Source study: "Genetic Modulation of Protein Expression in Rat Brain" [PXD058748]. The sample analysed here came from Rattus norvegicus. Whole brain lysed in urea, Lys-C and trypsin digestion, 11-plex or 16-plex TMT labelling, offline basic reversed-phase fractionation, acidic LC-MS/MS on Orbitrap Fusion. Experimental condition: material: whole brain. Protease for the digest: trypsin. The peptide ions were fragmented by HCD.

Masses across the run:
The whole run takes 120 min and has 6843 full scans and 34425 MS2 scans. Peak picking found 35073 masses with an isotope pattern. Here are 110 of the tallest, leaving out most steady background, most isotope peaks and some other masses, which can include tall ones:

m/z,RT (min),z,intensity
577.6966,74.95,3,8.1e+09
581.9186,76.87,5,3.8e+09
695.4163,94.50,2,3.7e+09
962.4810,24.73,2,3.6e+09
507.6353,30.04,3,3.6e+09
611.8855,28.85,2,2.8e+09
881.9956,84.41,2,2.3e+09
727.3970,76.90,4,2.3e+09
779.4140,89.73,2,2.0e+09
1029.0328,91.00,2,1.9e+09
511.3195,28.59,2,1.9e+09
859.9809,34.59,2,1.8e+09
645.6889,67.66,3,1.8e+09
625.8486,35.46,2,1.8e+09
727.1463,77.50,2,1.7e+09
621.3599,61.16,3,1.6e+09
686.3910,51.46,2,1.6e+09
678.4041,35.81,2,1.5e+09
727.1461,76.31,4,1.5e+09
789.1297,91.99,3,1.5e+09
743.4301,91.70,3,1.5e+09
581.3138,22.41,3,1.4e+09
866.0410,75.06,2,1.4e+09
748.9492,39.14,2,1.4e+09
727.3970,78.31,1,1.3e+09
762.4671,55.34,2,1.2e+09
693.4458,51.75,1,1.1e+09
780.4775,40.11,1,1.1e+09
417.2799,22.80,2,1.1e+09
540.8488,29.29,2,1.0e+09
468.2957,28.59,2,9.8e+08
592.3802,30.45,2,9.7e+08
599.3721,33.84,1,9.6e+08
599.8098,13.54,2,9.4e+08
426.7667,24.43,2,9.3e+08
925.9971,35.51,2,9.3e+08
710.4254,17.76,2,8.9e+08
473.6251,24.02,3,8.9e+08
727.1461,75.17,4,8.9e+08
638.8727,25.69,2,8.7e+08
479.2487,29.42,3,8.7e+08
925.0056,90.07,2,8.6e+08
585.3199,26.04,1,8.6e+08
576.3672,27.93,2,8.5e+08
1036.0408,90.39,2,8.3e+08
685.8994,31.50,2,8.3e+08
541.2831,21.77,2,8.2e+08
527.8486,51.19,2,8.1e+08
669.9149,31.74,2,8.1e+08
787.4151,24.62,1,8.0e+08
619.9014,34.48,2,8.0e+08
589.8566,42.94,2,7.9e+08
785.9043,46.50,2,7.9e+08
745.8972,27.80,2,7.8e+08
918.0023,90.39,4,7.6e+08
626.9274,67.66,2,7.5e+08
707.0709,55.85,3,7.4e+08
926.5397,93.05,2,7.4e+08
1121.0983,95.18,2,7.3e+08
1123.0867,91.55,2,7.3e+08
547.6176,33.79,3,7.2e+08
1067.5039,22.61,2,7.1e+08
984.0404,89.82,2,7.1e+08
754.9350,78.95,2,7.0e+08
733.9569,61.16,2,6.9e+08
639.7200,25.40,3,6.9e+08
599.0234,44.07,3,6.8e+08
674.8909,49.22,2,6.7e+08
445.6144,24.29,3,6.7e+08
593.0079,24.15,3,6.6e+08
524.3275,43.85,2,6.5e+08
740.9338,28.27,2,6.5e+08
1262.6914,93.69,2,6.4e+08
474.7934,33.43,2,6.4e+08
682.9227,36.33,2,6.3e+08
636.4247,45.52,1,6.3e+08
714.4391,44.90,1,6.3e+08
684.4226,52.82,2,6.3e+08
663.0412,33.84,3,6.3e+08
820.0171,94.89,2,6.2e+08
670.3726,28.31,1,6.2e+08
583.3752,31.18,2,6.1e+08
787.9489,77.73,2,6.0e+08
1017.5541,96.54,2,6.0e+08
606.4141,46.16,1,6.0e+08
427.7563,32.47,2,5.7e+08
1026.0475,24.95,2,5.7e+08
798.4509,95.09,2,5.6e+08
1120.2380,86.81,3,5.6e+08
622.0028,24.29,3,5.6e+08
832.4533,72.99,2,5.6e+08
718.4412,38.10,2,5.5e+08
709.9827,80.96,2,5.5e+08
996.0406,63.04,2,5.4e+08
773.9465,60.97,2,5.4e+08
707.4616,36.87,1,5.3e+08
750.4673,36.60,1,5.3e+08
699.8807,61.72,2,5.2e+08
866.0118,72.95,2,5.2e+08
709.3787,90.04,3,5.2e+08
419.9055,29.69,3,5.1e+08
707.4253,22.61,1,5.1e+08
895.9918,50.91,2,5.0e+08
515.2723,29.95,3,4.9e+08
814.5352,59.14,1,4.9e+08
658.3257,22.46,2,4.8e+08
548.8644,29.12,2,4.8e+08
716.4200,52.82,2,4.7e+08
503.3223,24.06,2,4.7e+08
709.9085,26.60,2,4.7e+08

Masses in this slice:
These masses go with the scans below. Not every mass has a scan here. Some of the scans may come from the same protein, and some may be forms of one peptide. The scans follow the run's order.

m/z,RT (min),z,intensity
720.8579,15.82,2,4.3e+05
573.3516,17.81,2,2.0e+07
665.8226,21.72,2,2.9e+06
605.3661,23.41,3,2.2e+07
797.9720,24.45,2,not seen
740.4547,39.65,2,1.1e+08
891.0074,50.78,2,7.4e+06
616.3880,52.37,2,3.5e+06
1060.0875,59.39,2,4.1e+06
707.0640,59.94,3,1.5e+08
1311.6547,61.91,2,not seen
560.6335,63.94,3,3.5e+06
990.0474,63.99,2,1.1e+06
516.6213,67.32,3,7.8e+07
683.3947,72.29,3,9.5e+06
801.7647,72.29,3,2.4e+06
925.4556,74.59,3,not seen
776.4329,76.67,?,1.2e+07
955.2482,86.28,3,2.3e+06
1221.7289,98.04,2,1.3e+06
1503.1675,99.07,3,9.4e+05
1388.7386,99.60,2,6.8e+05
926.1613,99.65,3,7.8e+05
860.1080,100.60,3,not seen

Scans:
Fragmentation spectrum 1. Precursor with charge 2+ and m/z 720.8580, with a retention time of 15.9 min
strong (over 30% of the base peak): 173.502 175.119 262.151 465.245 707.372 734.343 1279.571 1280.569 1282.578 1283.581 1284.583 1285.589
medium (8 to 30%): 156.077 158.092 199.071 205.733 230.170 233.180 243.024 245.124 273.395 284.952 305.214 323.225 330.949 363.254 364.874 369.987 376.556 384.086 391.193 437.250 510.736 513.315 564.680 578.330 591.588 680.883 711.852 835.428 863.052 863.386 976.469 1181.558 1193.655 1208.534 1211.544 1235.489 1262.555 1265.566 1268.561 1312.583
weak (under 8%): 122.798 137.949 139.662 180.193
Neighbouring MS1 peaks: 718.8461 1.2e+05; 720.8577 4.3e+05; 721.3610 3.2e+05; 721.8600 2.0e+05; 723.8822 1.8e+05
Peak annotations: 175.12 y1 +R | 262.15 y2 +S | 391.19 y3 +E | 734.34 y6 +QQS | 863.39 y7 +E | 976.47 y8 +L | 465.25 b1 +(tmtpro)-C(cam) | 578.33 b2 +L | 707.37 b3 +E | 835.43 b4 +Q | 158.09 y1-NH3 | 245.12 y2-NH3 | 437.25 a1 | 711.85 precursor-H2O^2 | 305.21 cleaved tag
Peptide candidates:
- (tmtpro)-C(cam)LEQQSESR [0.99]
From: SLIT-ROBO Rho GTPase activating protein 3 (Srgap3, A0A8I6GHT9)

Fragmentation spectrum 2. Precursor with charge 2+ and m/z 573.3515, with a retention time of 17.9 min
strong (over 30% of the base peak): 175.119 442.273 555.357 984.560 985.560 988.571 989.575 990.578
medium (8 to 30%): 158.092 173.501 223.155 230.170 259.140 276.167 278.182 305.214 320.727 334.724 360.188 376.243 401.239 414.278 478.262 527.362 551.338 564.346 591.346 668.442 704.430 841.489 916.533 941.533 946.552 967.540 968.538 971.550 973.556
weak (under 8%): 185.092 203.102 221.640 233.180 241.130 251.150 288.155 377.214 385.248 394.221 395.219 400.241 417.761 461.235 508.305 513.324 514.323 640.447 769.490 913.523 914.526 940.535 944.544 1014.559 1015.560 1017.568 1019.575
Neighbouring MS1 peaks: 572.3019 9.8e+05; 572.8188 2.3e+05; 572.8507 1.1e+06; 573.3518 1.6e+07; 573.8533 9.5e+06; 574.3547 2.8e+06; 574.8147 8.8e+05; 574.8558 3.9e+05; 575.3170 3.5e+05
Peak annotations: 175.12 y1 +R | 276.17 y2 +T | 377.21 y3 +T | 478.26 y4 +T | 591.35 y5 +I | 704.43 y6 +I | 442.27 b1 +(tmtpro)-H | 555.36 b2 +I | 668.44 b3 +I | 769.49 b4 +T | 385.25 b4^2 | 158.09 y1-NH3 | 259.14 y2-NH3 | 360.19 y3-NH3 | 461.24 y4-NH3 | 376.24 b4-H2O^2 | 414.28 a1 | 527.36 a2 | 640.45 a3 | 564.35 precursor-H2O^2 | 305.21 cleaved tag
Peptide candidates:
- (tmtpro)-HIITTTR [0.99]
From: 3'(2'),5'-bisphosphate nucleotidase 1 (Bpnt1, Q9Z1N4)

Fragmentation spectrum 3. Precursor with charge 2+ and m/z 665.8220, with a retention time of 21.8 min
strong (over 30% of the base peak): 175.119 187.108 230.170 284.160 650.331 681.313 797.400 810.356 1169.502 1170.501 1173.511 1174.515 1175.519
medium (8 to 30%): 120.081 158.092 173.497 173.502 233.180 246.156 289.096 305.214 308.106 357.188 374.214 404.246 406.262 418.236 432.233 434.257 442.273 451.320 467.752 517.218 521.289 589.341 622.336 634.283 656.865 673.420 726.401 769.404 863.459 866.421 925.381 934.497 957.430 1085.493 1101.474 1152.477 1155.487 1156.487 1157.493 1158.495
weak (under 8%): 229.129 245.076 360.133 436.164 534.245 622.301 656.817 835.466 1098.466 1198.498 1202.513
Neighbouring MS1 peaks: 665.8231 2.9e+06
Peak annotations: 175.12 y1 +R | 246.16 y2 +A | 374.21 y3 +Q | 534.25 y4 +C(cam) | 681.31 y5 +F | 810.36 y6 +E | 925.38 y7 +D | 406.26 b1 +(tmtpro)-T | 521.29 b2 +D | 650.33 b3 +E | 797.40 b4 +F | 957.43 b5 +C(cam) | 1085.49 b6 +Q | 158.09 y1-NH3 | 229.13 y2-NH3 | 357.19 y3-NH3 | 517.22 y4-NH3 | 622.34 a3 | 769.40 a4 | 656.82 precursor-H2O^2 | 360.13 internal C(cam)QA | 436.16 internal FC(cam)Q | 120.08 imm. F | 305.21 cleaved tag
Peptide candidates:
- (tmtpro)-TDEFC(cam)QAR [0.99]
From: LEM domain nuclear envelope protein 2 (Lemd2, A0ABK0LKT7)

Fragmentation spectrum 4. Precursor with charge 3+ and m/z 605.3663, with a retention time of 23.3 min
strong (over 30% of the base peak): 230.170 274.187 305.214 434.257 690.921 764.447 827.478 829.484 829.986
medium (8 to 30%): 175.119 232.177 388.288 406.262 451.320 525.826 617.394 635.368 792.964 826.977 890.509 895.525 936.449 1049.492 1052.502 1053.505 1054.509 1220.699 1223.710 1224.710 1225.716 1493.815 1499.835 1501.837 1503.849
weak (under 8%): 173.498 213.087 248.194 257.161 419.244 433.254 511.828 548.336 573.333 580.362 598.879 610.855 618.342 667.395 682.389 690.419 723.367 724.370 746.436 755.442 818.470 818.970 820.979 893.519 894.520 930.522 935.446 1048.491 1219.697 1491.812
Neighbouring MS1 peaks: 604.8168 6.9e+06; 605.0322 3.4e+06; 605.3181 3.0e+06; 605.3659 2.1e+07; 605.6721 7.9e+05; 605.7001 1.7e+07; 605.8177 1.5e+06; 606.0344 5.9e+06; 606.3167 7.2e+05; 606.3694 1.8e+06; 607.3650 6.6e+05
Peak annotations: 451.32 y1 +K(tmtpro) | 580.36 y2 +E | 667.40 y3 +S | 764.45 y4 +P | 598.88 y5^2 +K(tmtpro) | 690.92 y7^2 +PS | 434.26 b1 +(tmtpro)-E | 618.34 b3 +PS | 525.83 b4^2 +K(tmtpro) | 682.39 b7^2 +PSE | 746.44 y4-H2O | 406.26 a1 | 617.39 internal PSK(tmtpro) | 930.52 internal PSK(tmtpro)PSE | 305.21 cleaved tag
Peptide candidates:
- (tmtpro)-EPSK(tmtpro)PSEK(tmtpro) [0.99]
From: Neurofilament heavy polypeptide (Nefh, P16884)

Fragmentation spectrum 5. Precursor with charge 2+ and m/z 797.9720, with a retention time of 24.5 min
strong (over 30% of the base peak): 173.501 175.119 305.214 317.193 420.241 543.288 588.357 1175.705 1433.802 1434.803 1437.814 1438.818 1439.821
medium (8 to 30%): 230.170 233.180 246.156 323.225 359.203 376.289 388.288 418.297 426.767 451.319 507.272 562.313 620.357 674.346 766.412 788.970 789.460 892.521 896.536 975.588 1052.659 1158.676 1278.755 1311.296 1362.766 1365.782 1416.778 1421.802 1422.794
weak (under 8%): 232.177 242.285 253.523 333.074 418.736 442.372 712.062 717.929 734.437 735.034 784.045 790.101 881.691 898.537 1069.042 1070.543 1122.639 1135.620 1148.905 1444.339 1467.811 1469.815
Peak annotations: 175.12 y1 +R | 246.16 y2 +A | 317.19 y3 +A | 543.29 y5 +PE | 975.59 y6 +K(tmtpro) | 1175.71 y8 +SL | 588.36 y8^2 | 420.24 b1 +(tmtpro)-D | 507.27 b2 +S | 620.36 b3 +L | 1052.66 b4 +K(tmtpro) | 1278.76 b6 +PE | 1158.68 y8-NH3 | 788.97 precursor-H2O^2 | 789.46 precursor-NH3^2 | 305.21 cleaved tag
Peptide candidates:
- (tmtpro)-DSLK(tmtpro)PEAAR [0.99]
From: Thimet oligopeptidase (Thop1, P24155)

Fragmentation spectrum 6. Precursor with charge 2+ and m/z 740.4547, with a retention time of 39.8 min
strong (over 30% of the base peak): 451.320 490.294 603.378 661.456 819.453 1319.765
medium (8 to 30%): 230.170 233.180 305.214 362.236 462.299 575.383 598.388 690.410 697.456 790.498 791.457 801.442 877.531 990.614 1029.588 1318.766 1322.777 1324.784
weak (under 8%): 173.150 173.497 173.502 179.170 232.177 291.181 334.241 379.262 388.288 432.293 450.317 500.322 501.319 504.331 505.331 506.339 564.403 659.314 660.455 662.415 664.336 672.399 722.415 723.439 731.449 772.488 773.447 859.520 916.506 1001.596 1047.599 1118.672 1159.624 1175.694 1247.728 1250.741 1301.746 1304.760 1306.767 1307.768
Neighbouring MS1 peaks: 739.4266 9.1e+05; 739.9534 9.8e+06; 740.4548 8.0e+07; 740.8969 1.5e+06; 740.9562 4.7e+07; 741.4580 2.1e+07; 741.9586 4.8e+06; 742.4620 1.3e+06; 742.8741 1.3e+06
Peak annotations: 451.32 y1 +K(tmtpro) | 564.40 y2 +L | 661.46 y3 +P | 790.50 y4 +E | 877.53 y5 +S | 990.61 y6 +I | 1118.67 y7 +Q | 362.24 b1 +(tmtpro)-G | 490.29 b2 +Q | 603.38 b3 +I | 690.41 b4 +S | 819.45 b5 +E | 916.51 b6 +P | 1029.59 b7 +L | 772.49 y4-H2O | 859.52 y5-H2O | 672.40 b4-H2O | 801.44 b5-H2O | 334.24 a1 | 462.30 a2 | 575.38 a3 | 662.42 a4 | 791.46 a5 | 1001.60 a7 | 731.45 precursor-H2O^2 | 305.21 cleaved tag
Peptide candidates:
- (tmtpro)-GQISEPLK(tmtpro) [0.99]
From: Hexokinase-1 (Hk1, P05708)

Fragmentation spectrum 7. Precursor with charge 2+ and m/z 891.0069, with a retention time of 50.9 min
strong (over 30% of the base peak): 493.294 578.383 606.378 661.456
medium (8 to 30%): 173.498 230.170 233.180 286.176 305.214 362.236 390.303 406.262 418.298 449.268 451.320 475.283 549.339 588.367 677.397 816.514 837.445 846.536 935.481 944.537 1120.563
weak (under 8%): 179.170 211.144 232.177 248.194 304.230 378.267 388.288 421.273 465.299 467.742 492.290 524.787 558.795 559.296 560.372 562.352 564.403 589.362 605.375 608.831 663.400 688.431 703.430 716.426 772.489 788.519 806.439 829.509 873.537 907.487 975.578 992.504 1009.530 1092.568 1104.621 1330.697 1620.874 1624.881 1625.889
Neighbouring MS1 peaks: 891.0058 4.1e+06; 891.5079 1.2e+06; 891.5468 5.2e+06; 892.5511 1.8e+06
Peak annotations: 451.32 y1 +K(tmtpro) | 564.40 y2 +L | 661.46 y3 +P | 846.54 y5 +GQ | 975.58 y6 +E | 1104.62 y7 +E | 418.30 b1 +(tmtpro)-I | 549.34 b2 +M | 677.40 b3 +Q | 806.44 b4 +E | 935.48 b5 +E | 992.50 b6 +G | 1120.56 b7 +Q | 1330.70 b9 +PL | 772.49 y4-NH3 | 829.51 y5-NH3 | 390.30 a1 | 907.49 a5 | 1092.57 a7 | 305.21 cleaved tag
Peptide candidates:
- (tmtpro)-IMQEEGQPLK(tmtpro) [0.99]
From: PAT complex subunit CCDC47 (Ccdc47, Q5U2X6)

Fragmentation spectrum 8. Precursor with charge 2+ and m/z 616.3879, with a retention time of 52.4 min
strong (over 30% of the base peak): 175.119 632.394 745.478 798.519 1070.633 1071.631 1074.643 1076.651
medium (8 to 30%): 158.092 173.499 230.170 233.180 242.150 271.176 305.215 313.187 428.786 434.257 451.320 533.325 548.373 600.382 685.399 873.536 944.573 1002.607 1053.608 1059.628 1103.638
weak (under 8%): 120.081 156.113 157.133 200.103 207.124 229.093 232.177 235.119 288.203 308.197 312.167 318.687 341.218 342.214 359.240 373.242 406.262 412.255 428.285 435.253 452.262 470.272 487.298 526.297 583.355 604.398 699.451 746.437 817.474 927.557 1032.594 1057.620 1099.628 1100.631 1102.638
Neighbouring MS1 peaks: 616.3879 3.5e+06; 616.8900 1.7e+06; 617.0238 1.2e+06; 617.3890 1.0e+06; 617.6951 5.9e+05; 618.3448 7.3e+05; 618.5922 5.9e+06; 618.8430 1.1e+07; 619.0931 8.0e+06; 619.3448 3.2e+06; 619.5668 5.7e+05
Peak annotations: 175.12 y1 +R | 288.20 y2 +I | 359.24 y3 +A | 487.30 y4 +Q | 600.38 y5 +I | 699.45 y6 +V | 798.52 y7 +V | 434.26 b1 +(tmtpro)-E | 533.33 b2 +V | 632.39 b3 +V | 745.48 b4 +I | 873.54 b5 +Q | 944.57 b6 +A | 158.09 y1-NH3 | 271.18 y2-NH3 | 342.21 y3-NH3 | 470.27 y4-NH3 | 583.36 y5-NH3 | 406.26 a1 | 604.40 a3 | 313.19 internal IQA | 341.22 internal VIQ | 412.26 internal VIQA | 305.22 cleaved tag
Peptide candidates:
- (tmtpro)-EVVIQAIR [0.99]
From: Rap guanine nucleotide exchange factor 2 (Rapgef2, F1M386)
Looks chimeric with: (tmtpro)-LQAEAPHIVVGTPGR, 3+, precursor 617.02. Ions: 685.40 y7 | 746.44 b4 | 817.47 b5 | 1032.59 y10 | 1103.64 y11

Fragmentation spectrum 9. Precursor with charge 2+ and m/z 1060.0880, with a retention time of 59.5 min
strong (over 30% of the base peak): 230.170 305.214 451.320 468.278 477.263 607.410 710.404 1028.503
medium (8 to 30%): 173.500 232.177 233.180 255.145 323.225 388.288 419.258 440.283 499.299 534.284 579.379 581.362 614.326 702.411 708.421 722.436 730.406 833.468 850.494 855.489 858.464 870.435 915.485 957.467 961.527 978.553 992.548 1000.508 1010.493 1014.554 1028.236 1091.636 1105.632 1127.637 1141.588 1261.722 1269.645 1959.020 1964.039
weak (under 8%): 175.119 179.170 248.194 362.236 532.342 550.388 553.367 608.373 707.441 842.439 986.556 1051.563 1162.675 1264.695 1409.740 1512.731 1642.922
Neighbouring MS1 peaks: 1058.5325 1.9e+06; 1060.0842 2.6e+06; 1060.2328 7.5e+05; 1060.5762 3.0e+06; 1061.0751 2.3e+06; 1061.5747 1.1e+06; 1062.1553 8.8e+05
Peak annotations: 451.32 y1 +K(tmtpro) | 579.38 y2 +Q | 708.42 y3 +E | 855.49 y4 +F | 992.55 y5 +H | 1105.63 y6 +I | 1261.72 y8 +GV | 1642.92 y12 | 362.24 b1 +(tmtpro)-G | 477.26 b2 +D | 534.28 b3 +G | 730.41 b5 +PV | 858.46 b6 +Q | 915.49 b7 +G | 1014.55 b8 +V | 1127.64 b9 +I | 1264.70 b10 +H | 702.41 a5 | 986.56 a8 | 305.21 cleaved tag
Peptide candidates:
- (tmtpro)-GDGPVQGVIHFEQK(tmtpro) [0.99]
From: Superoxide dismutase [Cu-Zn] (Sod1, P07632)
Looks chimeric with: (tmtpro)-YLEC(cam)SALQQDGVK(tmtpro), 2+, precursor 1060.07. Ions: 550.39 y2 | 581.36 b2 | 607.41 y3 | 710.40 b3 | 722.44 y4 | 850.49 y5 | 870.44 b4 | 957.47 b5 | 978.55 y6 | 1028.50 b6 | 1091.64 y7 | 1141.59 b7 | 1162.68 y8 | 1269.65 b8 | 1409.74 y10 | 1512.73 b10

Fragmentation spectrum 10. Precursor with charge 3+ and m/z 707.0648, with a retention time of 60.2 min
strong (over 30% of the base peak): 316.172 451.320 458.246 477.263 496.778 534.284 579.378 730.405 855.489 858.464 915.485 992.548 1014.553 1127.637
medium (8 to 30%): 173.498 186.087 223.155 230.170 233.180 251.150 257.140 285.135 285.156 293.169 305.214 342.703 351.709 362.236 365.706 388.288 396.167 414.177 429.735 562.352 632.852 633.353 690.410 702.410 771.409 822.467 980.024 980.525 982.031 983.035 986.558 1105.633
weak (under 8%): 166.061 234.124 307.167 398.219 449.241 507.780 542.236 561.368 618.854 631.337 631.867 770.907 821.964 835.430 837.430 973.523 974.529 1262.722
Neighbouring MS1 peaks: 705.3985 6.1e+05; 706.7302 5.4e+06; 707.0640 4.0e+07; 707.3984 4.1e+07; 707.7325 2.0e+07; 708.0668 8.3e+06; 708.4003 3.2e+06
The same neutral mass as scan 9, in a different charge state. Recurring here: that scan's b7, b8, b9, y1, y2, y4, y5 and y6.
Peak annotations: 451.32 y1 +K(tmtpro) | 579.38 y2 +Q | 855.49 y4 +FE | 992.55 y5 +H | 496.78 y5^2 | 1105.63 y6 +I | 821.96 y12^2 | 362.24 b1 +(tmtpro)-G | 477.26 b2 +D | 534.28 b3 +G | 631.34 b4 +P | 730.41 b5 +V | 858.46 b6 +Q | 915.49 b7 +G | 1014.55 b8 +V | 1127.64 b9 +I | 632.85 b10^2 +H | 770.91 b12^2 +FE | 561.37 y2-H2O | 562.35 y2-NH3 | 690.41 y3-H2O | 974.53 y5-H2O | 702.41 a5 | 986.56 a8 | 186.09 internal QG | 223.16 internal IH-CO | 251.15 internal IH | 257.14 internal HF-CO | 285.14 internal HF | 285.16 internal VQG | 396.17 internal HFE-H2O | 398.22 internal IHF | 414.18 internal HFE | 542.24 internal HFEQ | 305.21 cleaved tag | 633.35 b10^2 iso1 | 771.41 b12^2 iso1 | 822.47 y12^2 iso1
Peptide candidates:
- (tmtpro)-GDGPVQGVIHFEQK(tmtpro) [0.99]
From: Superoxide dismutase [Cu-Zn] (Sod1, P07632)

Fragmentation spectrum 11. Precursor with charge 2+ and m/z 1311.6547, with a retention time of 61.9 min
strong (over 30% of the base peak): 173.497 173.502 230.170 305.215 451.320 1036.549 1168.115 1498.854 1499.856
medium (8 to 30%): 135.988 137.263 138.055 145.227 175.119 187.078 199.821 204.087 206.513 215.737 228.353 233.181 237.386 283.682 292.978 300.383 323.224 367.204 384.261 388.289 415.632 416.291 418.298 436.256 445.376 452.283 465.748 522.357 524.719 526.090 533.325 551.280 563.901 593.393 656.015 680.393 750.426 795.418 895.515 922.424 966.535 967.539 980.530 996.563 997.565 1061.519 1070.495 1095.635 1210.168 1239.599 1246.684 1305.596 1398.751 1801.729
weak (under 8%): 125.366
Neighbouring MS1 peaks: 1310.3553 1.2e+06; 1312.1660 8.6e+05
Peak annotations: 451.32 y1 +K(tmtpro) | 1036.55 y6 | 1246.68 y8 +PL | 452.28 b1 +(tmtpro)-F | 680.39 b3 +LD | 795.42 b4 +D | 1061.52 b6 +EH | 1305.60 b8 +ED | 305.22 cleaved tag
Peptide candidates:
- (tmtpro)-FLDDEHEDAPLPTEEEK(tmtpro) [0.99]
From: Rap guanine nucleotide exchange factor 4 (Rapgef4, D3KR63)

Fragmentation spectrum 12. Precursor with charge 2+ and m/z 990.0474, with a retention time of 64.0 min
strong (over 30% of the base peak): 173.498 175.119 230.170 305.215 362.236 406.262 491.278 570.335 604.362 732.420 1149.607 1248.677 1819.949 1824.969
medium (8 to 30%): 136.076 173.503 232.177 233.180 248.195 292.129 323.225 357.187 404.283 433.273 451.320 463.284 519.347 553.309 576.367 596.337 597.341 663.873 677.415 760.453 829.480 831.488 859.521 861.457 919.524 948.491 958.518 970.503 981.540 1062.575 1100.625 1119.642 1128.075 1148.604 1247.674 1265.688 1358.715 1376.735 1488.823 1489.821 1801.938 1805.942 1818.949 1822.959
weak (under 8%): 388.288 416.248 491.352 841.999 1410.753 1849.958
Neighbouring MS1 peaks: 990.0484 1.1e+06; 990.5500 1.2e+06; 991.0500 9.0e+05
Peak annotations: 175.12 y1 +R | 570.34 y5 | 861.46 y7 +YQ | 948.49 y8 +S | 1148.60 y10 +SL | 1247.67 y11 +V | 1488.82 y13 +LQ | 362.24 b1 +(tmtpro)-G | 491.28 b2 +E | 604.36 b3 +L | 732.42 b4 +Q | 831.49 b5 +V | 357.19 y3-NH3 | 553.31 y5-NH3 | 1358.72 y12-NH3 | 1100.63 b8-H2O | 463.28 a2 | 576.37 a3 | 981.54 precursor-NH3^2 | 136.08 imm. Y | 305.22 cleaved tag
Peptide candidates:
- (tmtpro)-GELQVSLSYQPVAQR [0.99]
From: Synaptotagmin-11 (Syt11, O08835)

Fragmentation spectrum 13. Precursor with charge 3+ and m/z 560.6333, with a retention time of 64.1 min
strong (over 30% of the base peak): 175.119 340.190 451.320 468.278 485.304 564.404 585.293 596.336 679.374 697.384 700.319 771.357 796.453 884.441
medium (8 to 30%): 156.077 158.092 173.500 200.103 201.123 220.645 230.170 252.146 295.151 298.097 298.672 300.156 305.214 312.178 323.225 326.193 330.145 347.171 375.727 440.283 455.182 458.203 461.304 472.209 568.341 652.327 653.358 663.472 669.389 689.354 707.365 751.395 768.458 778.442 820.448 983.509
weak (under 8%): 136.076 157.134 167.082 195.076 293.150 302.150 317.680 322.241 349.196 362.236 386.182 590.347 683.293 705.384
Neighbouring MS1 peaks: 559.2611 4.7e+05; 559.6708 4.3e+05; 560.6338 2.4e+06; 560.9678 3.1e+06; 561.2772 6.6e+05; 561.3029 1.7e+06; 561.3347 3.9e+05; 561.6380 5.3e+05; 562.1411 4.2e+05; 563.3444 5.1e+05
Peak annotations: 175.12 y1 +R | 312.18 y2 +H | 472.21 y3 +C(cam) | 585.29 y4 +I | 293.15 y4^2 | 700.32 y5 +D | 771.36 y6 +A | 386.18 y6^2 | 884.44 y7 +I | 983.51 y8 +V | 468.28 b1 +(tmtpro)-Y | 596.34 b2 +Q | 697.38 b3 +T | 796.45 b4 +V | 158.09 y1-NH3 | 295.15 y2-NH3 | 455.18 y3-NH3 | 683.29 y5-NH3 | 679.37 b3-H2O | 778.44 b4-H2O | 440.28 a1 | 568.34 a2 | 669.39 a3 | 768.46 a4 | 201.12 internal TV | 298.10 internal C(cam)H | 300.16 internal IAD | 136.08 imm. Y | 305.21 cleaved tag
Peptide candidates:
- (tmtpro)-YQTVIADIC(cam)HR [0.99]
From: Squalene synthase (Fdft1, Q02769)

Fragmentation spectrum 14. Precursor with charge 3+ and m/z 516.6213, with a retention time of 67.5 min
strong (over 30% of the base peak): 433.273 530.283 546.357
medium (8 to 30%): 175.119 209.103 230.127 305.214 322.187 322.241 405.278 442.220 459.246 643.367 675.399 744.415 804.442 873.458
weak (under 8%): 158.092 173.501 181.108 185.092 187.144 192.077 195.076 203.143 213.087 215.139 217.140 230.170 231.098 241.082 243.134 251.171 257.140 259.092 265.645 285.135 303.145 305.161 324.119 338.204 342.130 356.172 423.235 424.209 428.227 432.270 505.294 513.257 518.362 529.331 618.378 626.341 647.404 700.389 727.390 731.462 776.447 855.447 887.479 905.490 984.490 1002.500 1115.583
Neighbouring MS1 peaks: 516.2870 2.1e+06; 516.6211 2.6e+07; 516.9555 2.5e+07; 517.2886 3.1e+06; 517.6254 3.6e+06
Peak annotations: 175.12 y1 +R | 322.19 y2 +F | 459.25 y3 +H | 230.13 y3^2 | 530.28 y4 +A | 265.65 y4^2 | 643.37 y5 +L | 744.42 y6 +T | 873.46 y7 +E | 1002.50 y8 +E | 1115.58 y9 +I | 433.27 b1 +(tmtpro)-Q | 546.36 b2 +I | 675.40 b3 +E | 804.44 b4 +E | 905.49 b5 +T | 158.09 y1-NH3 | 305.16 y2-NH3 | 442.22 y3-NH3 | 513.26 y4-NH3 | 626.34 y5-NH3 | 727.39 y6-NH3 | 855.45 y7-H2O | 428.23 y7-H2O^2 | 984.49 y8-H2O | 529.33 b2-NH3 | 887.48 b5-H2O | 405.28 a1 | 518.36 a2 | 647.40 a3 | 776.45 a4 | 181.11 internal AH-CO | 187.14 internal TL-CO | 209.10 internal AH | 213.09 internal ET-H2O | 215.14 internal TL | 231.10 internal ET | 241.08 internal EE-H2O | 243.13 internal IE | 257.14 internal HF-CO | 259.09 internal EE | 285.14 internal HF | 356.17 internal AHF | 423.24 internal TLAH | 305.21 cleaved tag
Peptide candidates:
- (tmtpro)-QIEETLAHFR [0.99]
From: Hexokinase-1 (Hk1, P05708)

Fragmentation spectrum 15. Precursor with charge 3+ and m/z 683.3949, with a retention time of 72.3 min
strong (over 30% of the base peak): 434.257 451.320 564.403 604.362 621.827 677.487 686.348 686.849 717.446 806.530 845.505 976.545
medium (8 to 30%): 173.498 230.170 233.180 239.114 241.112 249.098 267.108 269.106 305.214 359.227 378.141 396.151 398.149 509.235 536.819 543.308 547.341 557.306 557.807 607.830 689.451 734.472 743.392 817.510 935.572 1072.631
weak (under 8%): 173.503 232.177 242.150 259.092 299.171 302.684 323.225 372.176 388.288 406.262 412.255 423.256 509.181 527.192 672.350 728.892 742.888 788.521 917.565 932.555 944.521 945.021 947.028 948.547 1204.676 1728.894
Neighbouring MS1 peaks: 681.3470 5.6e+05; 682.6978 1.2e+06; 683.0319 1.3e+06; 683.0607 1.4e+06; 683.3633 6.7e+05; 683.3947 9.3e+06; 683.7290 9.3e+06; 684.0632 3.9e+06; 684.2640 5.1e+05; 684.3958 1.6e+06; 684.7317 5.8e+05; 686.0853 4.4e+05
Peak annotations: 451.32 y1 +K(tmtpro) | 564.40 y2 +L | 677.49 y3 +L | 806.53 y4 +E | 935.57 y5 +E | 1072.63 y6 +H | 536.82 y6^2 | 434.26 b1 +(tmtpro)-E | 547.34 b2 +I | 604.36 b3 +G | 717.45 b4 +L | 845.51 b5 +Q | 976.55 b6 +M | 557.31 b7^2 +H | 621.83 b8^2 +E | 686.35 b9^2 +E | 742.89 b10^2 +L | 788.52 y4-H2O | 917.57 y5-H2O | 406.26 a1 | 689.45 a4 | 817.51 a5 | 948.55 a6 | 239.11 internal HE-CO | 241.11 internal MH-CO | 242.15 internal LQ | 249.10 internal HE-H2O | 259.09 internal EE | 267.11 internal HE | 269.11 internal MH | 299.17 internal GLQ | 372.18 internal EEL | 378.14 internal HEE-H2O | 396.15 internal HEE | 398.15 internal MHE | 412.26 internal IGLQ | 509.24 internal HEEL | 527.19 internal MHEE | 305.21 cleaved tag | 557.81 b7^2 iso1 | 686.85 b9^2 iso1
Peptide candidates:
- (tmtpro)-EIGLQMHEELLK(tmtpro) [0.99]
From: SLIT-ROBO Rho GTPase activating protein 3 (Srgap3, A0A8I6GHT9)

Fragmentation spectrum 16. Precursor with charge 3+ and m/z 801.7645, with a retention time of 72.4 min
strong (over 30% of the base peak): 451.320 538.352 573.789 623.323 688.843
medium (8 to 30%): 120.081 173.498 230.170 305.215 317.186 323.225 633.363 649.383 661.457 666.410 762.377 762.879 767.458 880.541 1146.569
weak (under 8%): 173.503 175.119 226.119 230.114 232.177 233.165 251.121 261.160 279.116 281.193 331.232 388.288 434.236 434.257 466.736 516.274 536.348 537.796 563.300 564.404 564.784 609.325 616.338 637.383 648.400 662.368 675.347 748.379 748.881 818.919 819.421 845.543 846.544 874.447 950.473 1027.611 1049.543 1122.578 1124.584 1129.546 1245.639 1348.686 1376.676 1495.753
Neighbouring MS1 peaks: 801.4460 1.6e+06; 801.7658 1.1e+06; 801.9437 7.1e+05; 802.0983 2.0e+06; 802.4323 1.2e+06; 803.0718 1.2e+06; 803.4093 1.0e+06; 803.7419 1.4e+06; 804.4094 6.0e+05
Peak annotations: 451.32 y1 +K(tmtpro) | 538.35 y2 +S | 666.41 y3 +Q | 767.46 y4 +T | 880.54 y5 +L | 1027.61 y6 +F | 633.36 b3 +(tmtpro)-GRD | 317.19 b3^2 | 516.27 b7^2 | 1146.57 b8 +D | 573.79 b8^2 | 1245.64 b9 +V | 623.32 b9^2 | 1376.68 b10 +M | 688.84 b10^2 | 762.38 b11^2 +F | 818.92 b12^2 +L | 648.40 y3-H2O | 649.38 y3-NH3 | 616.34 b3-NH3 | 1129.55 b8-NH3 | 564.78 b8-H2O^2 | 1348.69 a10 | 230.11 internal TQ | 233.17 internal FL-CO | 251.12 internal MF-CO | 261.16 internal FL | 279.12 internal MF | 120.08 imm. F | 305.22 cleaved tag | 762.88 b11^2 iso1 | 819.42 b12^2 iso1
Peptide candidates:
- (tmtpro)-GRDPTAEDVMFLTQSK(tmtpro) [0.99]
From: SAM and SH3 domain containing 1 (Sash1, A0A8I6GLI1)

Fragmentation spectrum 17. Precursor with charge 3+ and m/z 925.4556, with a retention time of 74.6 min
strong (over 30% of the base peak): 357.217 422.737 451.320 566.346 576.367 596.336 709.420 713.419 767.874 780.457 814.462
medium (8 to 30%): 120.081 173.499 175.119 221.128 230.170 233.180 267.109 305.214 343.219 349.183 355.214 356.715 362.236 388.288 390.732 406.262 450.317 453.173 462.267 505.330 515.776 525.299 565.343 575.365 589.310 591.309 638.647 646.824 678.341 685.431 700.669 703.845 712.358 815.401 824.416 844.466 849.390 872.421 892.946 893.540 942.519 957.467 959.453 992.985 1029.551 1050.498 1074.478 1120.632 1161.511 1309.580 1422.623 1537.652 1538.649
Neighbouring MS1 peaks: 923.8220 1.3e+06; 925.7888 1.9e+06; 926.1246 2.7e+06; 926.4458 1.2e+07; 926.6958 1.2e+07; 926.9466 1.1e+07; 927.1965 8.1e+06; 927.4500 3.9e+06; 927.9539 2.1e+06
Peak annotations: 175.12 y1 +R | 349.18 y3 +SS | 462.27 y4 +I | 591.31 y5 +E | 678.34 y6 +S | 815.40 y7 +H | 872.42 y8 +G | 959.45 y9 +S | 1074.48 y10 +D | 1161.51 y11 +S | 1422.62 y13 +NF | 1537.65 y14 +D | 362.24 b1 +(tmtpro)-G | 525.30 b2 +Y | 596.34 b3 +A | 709.42 b4 +L | 780.46 b5 +A | 893.54 b6 +L | 1120.63 b9-H2O | 120.08 imm. F | 305.21 cleaved tag | 1538.65 y14 iso1
Peptide candidates:
- (tmtpro)-GYALALSGTVDNFSDSGHSEISSR [0.99]
From: Rap guanine nucleotide exchange factor 2 (Rapgef2, F1M386)

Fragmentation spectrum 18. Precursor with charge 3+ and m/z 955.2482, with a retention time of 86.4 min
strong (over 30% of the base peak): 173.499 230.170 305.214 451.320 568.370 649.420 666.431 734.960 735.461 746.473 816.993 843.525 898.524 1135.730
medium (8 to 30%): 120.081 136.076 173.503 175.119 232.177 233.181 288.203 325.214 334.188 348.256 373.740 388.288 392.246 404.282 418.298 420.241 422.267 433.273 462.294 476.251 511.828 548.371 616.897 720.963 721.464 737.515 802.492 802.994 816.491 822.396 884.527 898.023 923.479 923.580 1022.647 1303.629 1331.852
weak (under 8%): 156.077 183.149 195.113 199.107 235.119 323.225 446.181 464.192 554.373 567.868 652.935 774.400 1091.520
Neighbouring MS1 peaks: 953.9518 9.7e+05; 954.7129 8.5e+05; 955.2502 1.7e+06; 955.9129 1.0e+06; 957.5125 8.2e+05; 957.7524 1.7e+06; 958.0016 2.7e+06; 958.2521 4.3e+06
Peak annotations: 451.32 y1 +K(tmtpro) | 649.42 y3 +PT | 325.21 y3^2 | 746.47 y4 +P | 373.74 y4^2 | 843.53 y5 +P | 422.27 y5^2 | 737.52 b1 +(tmtpro)-K(tmtpro) | 923.58 b3 +AD | 462.29 b3^2 | 1022.65 b4 +V | 511.83 b4^2 | 1135.73 b5 +I | 568.37 b5^2 | 616.90 b6^2 +P | 1331.85 b7 +V | 666.43 b7^2 | 734.96 b8^2 +H | 816.49 b9^2 +Y | 898.02 b10^2 +Y | 195.11 internal PP | 199.11 internal PT | 334.19 internal PVH | 464.19 internal HYY | 136.08 imm. Y | 305.21 cleaved tag | 816.99 b9^2 iso1
Peptide candidates:
- (tmtpro)-K(tmtpro)ADVIPVHYYLIPPPTK(tmtpro) [0.99]
From: Tripeptidyl-peptidase 2 (Tpp2, Q64560)

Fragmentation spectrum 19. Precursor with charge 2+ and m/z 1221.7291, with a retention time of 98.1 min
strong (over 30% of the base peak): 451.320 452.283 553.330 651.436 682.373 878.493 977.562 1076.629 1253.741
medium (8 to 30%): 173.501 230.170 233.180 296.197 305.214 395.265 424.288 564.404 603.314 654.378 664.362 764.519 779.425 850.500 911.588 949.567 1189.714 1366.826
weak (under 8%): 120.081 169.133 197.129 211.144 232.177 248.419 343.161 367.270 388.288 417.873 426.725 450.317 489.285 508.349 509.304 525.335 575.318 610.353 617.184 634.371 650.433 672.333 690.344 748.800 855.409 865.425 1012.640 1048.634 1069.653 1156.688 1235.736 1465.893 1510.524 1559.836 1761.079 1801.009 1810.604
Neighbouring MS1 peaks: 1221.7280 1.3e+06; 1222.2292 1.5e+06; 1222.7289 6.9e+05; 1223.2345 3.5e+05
Peak annotations: 451.32 y1 +K(tmtpro) | 564.40 y2 +L | 651.44 y3 +S | 764.52 y4 +L | 911.59 y5 +F | 1012.64 y6 +T | 1069.65 y7 +G | 1156.69 y8 +S | 1253.74 y9 +P | 1366.83 y10 +L | 1465.89 y11 +V | 1761.08 y14 +PVV | 452.28 b1 +(tmtpro)-F | 553.33 b2 +T | 682.37 b3 +E | 779.43 b4 +P | 878.49 b5 +V | 977.56 b6 +V | 1076.63 b7 +V | 1189.71 b8 +L | 1235.74 y9-H2O | 664.36 b3-H2O | 424.29 a1 | 525.34 a2 | 654.38 a3 | 850.50 a5 | 949.57 a6 | 1048.63 a7 | 169.13 internal PV-CO | 197.13 internal PV | 211.14 internal LP | 296.20 internal PVV | 343.16 internal PSGT | 395.27 internal PVVV | 508.35 internal PVVVL | 603.31 internal PSGTFL | 120.08 imm. F | 305.21 cleaved tag
Peptide candidates:
- (tmtpro)-FTEPVVVLPSGTFLSLK(tmtpro) [0.99]
From: Syntaxin binding protein 5L (Stxbp5l, D3ZU84)

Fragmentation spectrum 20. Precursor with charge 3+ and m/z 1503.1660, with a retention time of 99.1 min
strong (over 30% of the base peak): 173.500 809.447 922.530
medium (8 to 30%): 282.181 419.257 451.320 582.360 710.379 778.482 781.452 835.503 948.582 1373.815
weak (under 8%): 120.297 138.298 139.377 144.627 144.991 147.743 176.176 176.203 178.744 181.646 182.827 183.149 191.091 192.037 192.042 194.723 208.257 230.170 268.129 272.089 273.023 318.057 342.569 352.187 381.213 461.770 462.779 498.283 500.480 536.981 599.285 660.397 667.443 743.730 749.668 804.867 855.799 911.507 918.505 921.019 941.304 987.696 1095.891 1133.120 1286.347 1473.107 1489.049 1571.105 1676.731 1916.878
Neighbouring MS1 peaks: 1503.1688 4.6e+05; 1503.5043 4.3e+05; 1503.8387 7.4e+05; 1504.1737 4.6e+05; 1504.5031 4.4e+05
Peak annotations: 451.32 y1 +K(tmtpro) | 582.36 y2 +M | 778.48 y4 +PV | 835.50 y5 +G | 948.58 y6 +L | 1373.82 y10 | 419.26 b1 +(tmtpro)-N | 710.38 b4 +SFG | 809.45 b5 +V | 922.53 b6 +I | 911.51 b15-H2O^2 | 781.45 a5 | 282.18 internal PLA
Peptide candidates:
- (tmtpro)-NSFGVIPSTPLAIHTPLMPNQSIDVSLPLNTLGPVMK(tmtpro) [0.90]
From: AP-2 complex subunit beta (Ap2b1, P62944)

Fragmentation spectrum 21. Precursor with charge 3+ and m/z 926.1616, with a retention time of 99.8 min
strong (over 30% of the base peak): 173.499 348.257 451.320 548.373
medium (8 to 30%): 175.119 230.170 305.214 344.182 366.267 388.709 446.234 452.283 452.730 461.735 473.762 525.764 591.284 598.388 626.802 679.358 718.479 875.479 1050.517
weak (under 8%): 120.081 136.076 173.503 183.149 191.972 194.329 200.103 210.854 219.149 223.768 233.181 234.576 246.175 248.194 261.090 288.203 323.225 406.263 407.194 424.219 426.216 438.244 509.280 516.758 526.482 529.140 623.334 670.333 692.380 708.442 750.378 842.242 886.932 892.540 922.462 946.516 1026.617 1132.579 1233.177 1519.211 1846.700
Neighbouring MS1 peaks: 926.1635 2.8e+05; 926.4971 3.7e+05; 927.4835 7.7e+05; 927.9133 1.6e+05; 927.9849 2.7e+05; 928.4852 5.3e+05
Peak annotations: 451.32 y1 +K(tmtpro) | 598.39 y2 +F | 1026.62 y6 | 406.26 b1 +(tmtpro)-T | 679.36 b4 +SAD | 875.48 b6 +PV | 946.52 b7 +A | 1132.58 b9 +AD | 120.08 imm. F | 305.21 cleaved tag
Peptide candidates:
- (tmtpro)-TSADPVAADLEM(ox)ATGLSDIFK(tmtpro) [0.90]
From: Coiled-coil domain-containing protein 127 (Ccdc127, Q6PEB9)

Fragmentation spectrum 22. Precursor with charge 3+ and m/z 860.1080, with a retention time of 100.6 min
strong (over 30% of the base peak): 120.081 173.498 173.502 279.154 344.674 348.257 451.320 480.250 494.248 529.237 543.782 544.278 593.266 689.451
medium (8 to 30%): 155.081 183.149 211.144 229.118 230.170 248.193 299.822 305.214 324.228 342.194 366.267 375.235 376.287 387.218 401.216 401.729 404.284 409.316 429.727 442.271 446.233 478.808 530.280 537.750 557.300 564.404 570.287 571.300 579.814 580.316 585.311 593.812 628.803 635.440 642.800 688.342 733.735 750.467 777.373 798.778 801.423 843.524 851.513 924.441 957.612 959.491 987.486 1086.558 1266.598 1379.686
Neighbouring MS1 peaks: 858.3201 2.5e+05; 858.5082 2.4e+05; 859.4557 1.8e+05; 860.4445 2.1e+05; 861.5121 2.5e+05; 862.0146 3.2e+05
Peak annotations: 375.24 y3 +LSR | 777.37 y7 | 924.44 y8 +F | 1266.60 y11 +DNL | 1379.69 y12 +L | 442.27 b1 +(tmtpro)-H | 557.30 b2 +D | 279.15 b2^2 | 688.34 b3 +M | 344.67 b3^2 | 801.42 b4 +I | 401.22 b4^2 | 429.73 b5^2 +G | 987.49 b6 +E | 494.25 b6^2 | 1086.56 b7 +V | 543.78 b7^2 | 959.49 a6 | 120.08 imm. F | 305.21 cleaved tag
Peptide candidates:
- (tmtpro)-HDMIGEVILDNLFEASDLSR [0.99]
From: Synaptotagmin-6 (Syt6, Q62746)

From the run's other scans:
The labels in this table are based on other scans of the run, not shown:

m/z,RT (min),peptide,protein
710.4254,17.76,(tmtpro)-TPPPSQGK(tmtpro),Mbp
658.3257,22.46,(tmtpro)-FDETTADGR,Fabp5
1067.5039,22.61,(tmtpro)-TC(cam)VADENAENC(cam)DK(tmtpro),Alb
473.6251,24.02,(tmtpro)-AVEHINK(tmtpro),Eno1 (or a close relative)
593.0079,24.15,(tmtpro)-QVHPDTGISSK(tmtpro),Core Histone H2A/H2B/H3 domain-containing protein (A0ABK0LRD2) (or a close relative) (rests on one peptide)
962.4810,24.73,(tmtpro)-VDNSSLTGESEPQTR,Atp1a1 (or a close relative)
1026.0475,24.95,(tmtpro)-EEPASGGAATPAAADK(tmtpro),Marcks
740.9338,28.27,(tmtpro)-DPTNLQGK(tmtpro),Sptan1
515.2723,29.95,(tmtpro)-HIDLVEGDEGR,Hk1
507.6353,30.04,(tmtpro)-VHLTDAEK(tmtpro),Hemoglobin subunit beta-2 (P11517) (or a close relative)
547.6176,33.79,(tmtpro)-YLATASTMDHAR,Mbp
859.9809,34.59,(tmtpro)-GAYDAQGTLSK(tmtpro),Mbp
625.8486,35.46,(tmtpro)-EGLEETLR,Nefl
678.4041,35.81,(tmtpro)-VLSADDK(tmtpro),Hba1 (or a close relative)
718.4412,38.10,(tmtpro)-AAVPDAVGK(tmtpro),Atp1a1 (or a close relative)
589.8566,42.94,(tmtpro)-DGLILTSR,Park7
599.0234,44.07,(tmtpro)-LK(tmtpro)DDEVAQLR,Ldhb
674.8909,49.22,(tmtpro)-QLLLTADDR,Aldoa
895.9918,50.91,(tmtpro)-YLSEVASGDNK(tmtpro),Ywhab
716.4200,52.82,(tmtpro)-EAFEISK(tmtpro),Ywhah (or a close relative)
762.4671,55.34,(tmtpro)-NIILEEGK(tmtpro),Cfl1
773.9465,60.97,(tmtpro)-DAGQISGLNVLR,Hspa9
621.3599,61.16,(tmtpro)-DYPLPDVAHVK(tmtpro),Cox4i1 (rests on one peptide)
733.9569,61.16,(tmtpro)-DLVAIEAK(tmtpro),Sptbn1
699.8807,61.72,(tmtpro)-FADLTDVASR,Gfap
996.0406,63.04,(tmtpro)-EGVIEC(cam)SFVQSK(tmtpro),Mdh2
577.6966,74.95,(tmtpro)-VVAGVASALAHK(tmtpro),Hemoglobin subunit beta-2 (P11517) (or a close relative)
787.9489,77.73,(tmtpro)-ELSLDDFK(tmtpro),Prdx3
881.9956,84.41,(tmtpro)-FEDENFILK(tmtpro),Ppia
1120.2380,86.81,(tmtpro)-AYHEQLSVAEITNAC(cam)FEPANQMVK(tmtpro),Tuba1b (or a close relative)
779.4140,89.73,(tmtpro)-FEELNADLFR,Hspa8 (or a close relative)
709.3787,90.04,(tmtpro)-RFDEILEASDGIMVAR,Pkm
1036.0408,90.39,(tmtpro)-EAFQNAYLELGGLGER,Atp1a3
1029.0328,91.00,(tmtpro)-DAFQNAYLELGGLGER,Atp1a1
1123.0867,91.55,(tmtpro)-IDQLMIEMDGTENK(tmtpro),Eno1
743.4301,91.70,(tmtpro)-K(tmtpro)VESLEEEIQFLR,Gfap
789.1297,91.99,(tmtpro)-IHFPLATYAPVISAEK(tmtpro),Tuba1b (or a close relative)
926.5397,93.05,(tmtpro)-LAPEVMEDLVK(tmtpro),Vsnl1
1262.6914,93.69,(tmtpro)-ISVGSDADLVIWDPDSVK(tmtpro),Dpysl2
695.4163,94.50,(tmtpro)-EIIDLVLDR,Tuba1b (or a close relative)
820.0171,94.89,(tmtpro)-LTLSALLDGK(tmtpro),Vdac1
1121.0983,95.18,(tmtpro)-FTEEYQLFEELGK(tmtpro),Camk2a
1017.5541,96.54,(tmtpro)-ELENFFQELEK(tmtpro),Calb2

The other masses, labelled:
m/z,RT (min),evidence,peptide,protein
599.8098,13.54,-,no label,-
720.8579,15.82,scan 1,(tmtpro)-C(cam)LEQQSESR,Srgap3
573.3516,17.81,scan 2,(tmtpro)-HIITTTR,Bpnt1
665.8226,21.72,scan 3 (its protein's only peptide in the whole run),(tmtpro)-TDEFC(cam)QAR,Lemd2 (rests on one peptide)
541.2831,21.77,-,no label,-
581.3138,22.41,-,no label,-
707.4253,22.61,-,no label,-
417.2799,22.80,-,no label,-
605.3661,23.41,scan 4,(tmtpro)-EPSK(tmtpro)PSEK(tmtpro),Nefh
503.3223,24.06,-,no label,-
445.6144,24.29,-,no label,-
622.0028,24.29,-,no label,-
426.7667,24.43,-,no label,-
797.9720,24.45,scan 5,(tmtpro)-DSLK(tmtpro)PEAAR,Thop1
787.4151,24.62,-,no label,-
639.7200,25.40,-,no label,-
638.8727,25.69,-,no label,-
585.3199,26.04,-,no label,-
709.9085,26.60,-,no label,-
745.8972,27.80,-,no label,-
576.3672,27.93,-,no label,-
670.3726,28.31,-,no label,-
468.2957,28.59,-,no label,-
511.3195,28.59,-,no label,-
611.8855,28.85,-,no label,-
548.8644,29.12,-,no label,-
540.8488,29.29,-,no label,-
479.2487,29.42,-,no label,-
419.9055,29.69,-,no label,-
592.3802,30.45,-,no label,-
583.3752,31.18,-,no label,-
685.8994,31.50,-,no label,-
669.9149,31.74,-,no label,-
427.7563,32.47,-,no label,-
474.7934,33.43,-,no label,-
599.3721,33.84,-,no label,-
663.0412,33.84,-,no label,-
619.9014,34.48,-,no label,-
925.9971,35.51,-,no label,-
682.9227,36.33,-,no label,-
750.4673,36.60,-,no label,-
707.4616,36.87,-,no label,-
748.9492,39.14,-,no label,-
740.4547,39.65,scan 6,(tmtpro)-GQISEPLK(tmtpro),Hk1
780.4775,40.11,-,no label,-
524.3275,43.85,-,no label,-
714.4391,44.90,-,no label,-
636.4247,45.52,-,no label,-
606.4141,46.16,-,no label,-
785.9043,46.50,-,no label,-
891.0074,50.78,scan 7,(tmtpro)-IMQEEGQPLK(tmtpro),Ccdc47
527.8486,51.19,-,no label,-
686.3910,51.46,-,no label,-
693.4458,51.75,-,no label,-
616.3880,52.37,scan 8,(tmtpro)-EVVIQAIR,Rapgef2
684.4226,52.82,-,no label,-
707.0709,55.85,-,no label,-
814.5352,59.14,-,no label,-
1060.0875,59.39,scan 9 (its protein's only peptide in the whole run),(tmtpro)-GDGPVQGVIHFEQK(tmtpro),Sod1 (rests on one peptide)
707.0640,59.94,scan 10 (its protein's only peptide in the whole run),(tmtpro)-GDGPVQGVIHFEQK(tmtpro),Sod1 (rests on one peptide)
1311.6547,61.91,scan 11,(tmtpro)-FLDDEHEDAPLPTEEEK(tmtpro),Rapgef4
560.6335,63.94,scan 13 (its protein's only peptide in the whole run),(tmtpro)-YQTVIADIC(cam)HR,Fdft1 (rests on one peptide)
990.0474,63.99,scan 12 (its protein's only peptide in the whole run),(tmtpro)-GELQVSLSYQPVAQR,Syt11 (rests on one peptide)
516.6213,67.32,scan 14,(tmtpro)-QIEETLAHFR,Hk1
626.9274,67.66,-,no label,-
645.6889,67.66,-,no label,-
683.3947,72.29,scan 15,(tmtpro)-EIGLQMHEELLK(tmtpro),Srgap3
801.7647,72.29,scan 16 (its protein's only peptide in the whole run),(tmtpro)-GRDPTAEDVMFLTQSK(tmtpro),Sash1 (rests on one peptide)
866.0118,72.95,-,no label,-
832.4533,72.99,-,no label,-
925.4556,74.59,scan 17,(tmtpro)-GYALALSGTVDNFSDSGHSEISSR,Rapgef2
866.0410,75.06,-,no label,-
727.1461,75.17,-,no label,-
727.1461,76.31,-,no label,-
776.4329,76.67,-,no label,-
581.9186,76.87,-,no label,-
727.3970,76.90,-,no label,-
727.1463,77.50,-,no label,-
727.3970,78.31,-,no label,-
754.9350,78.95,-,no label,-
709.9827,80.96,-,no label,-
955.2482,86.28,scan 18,(tmtpro)-K(tmtpro)ADVIPVHYYLIPPPTK(tmtpro),Tpp2
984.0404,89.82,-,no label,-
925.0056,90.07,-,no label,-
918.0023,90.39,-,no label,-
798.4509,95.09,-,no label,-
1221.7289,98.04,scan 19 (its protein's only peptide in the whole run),(tmtpro)-FTEPVVVLPSGTFLSLK(tmtpro),Stxbp5l (rests on one peptide)
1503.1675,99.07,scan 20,(tmtpro)-NSFGVIPSTPLAIHTPLMPNQSIDVSLPLNTLGPVMK(tmtpro),Ap2b1
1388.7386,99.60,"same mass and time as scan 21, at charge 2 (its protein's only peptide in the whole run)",(tmtpro)-TSADPVAADLEM(ox)ATGLSDIFK(tmtpro),Ccdc127 (rests on one peptide)
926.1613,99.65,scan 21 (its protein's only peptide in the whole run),(tmtpro)-TSADPVAADLEM(ox)ATGLSDIFK(tmtpro),Ccdc127 (rests on one peptide)
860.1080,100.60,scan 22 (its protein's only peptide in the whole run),(tmtpro)-HDMIGEVILDNLFEASDLSR,Syt6 (rests on one peptide)

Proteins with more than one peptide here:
- Scans 1 and 15: 2 peptides of SLIT-ROBO Rho GTPase activating protein 3 (Srgap3, A0A8I6GHT9). These scans cover residues 34-42 and 144-155 of its 1104 residues.
- Scans 6 and 14: 2 peptides of Hexokinase-1 (Hk1, P05708). These scans cover residues 469-478 and 770-777 of its 918 residues.
- Scans 8 and 17: 2 peptides of Rap guanine nucleotide exchange factor 2 (Rapgef2, F1M386). These scans cover residues 632-639 and 1127-1150 of its 1496 residues.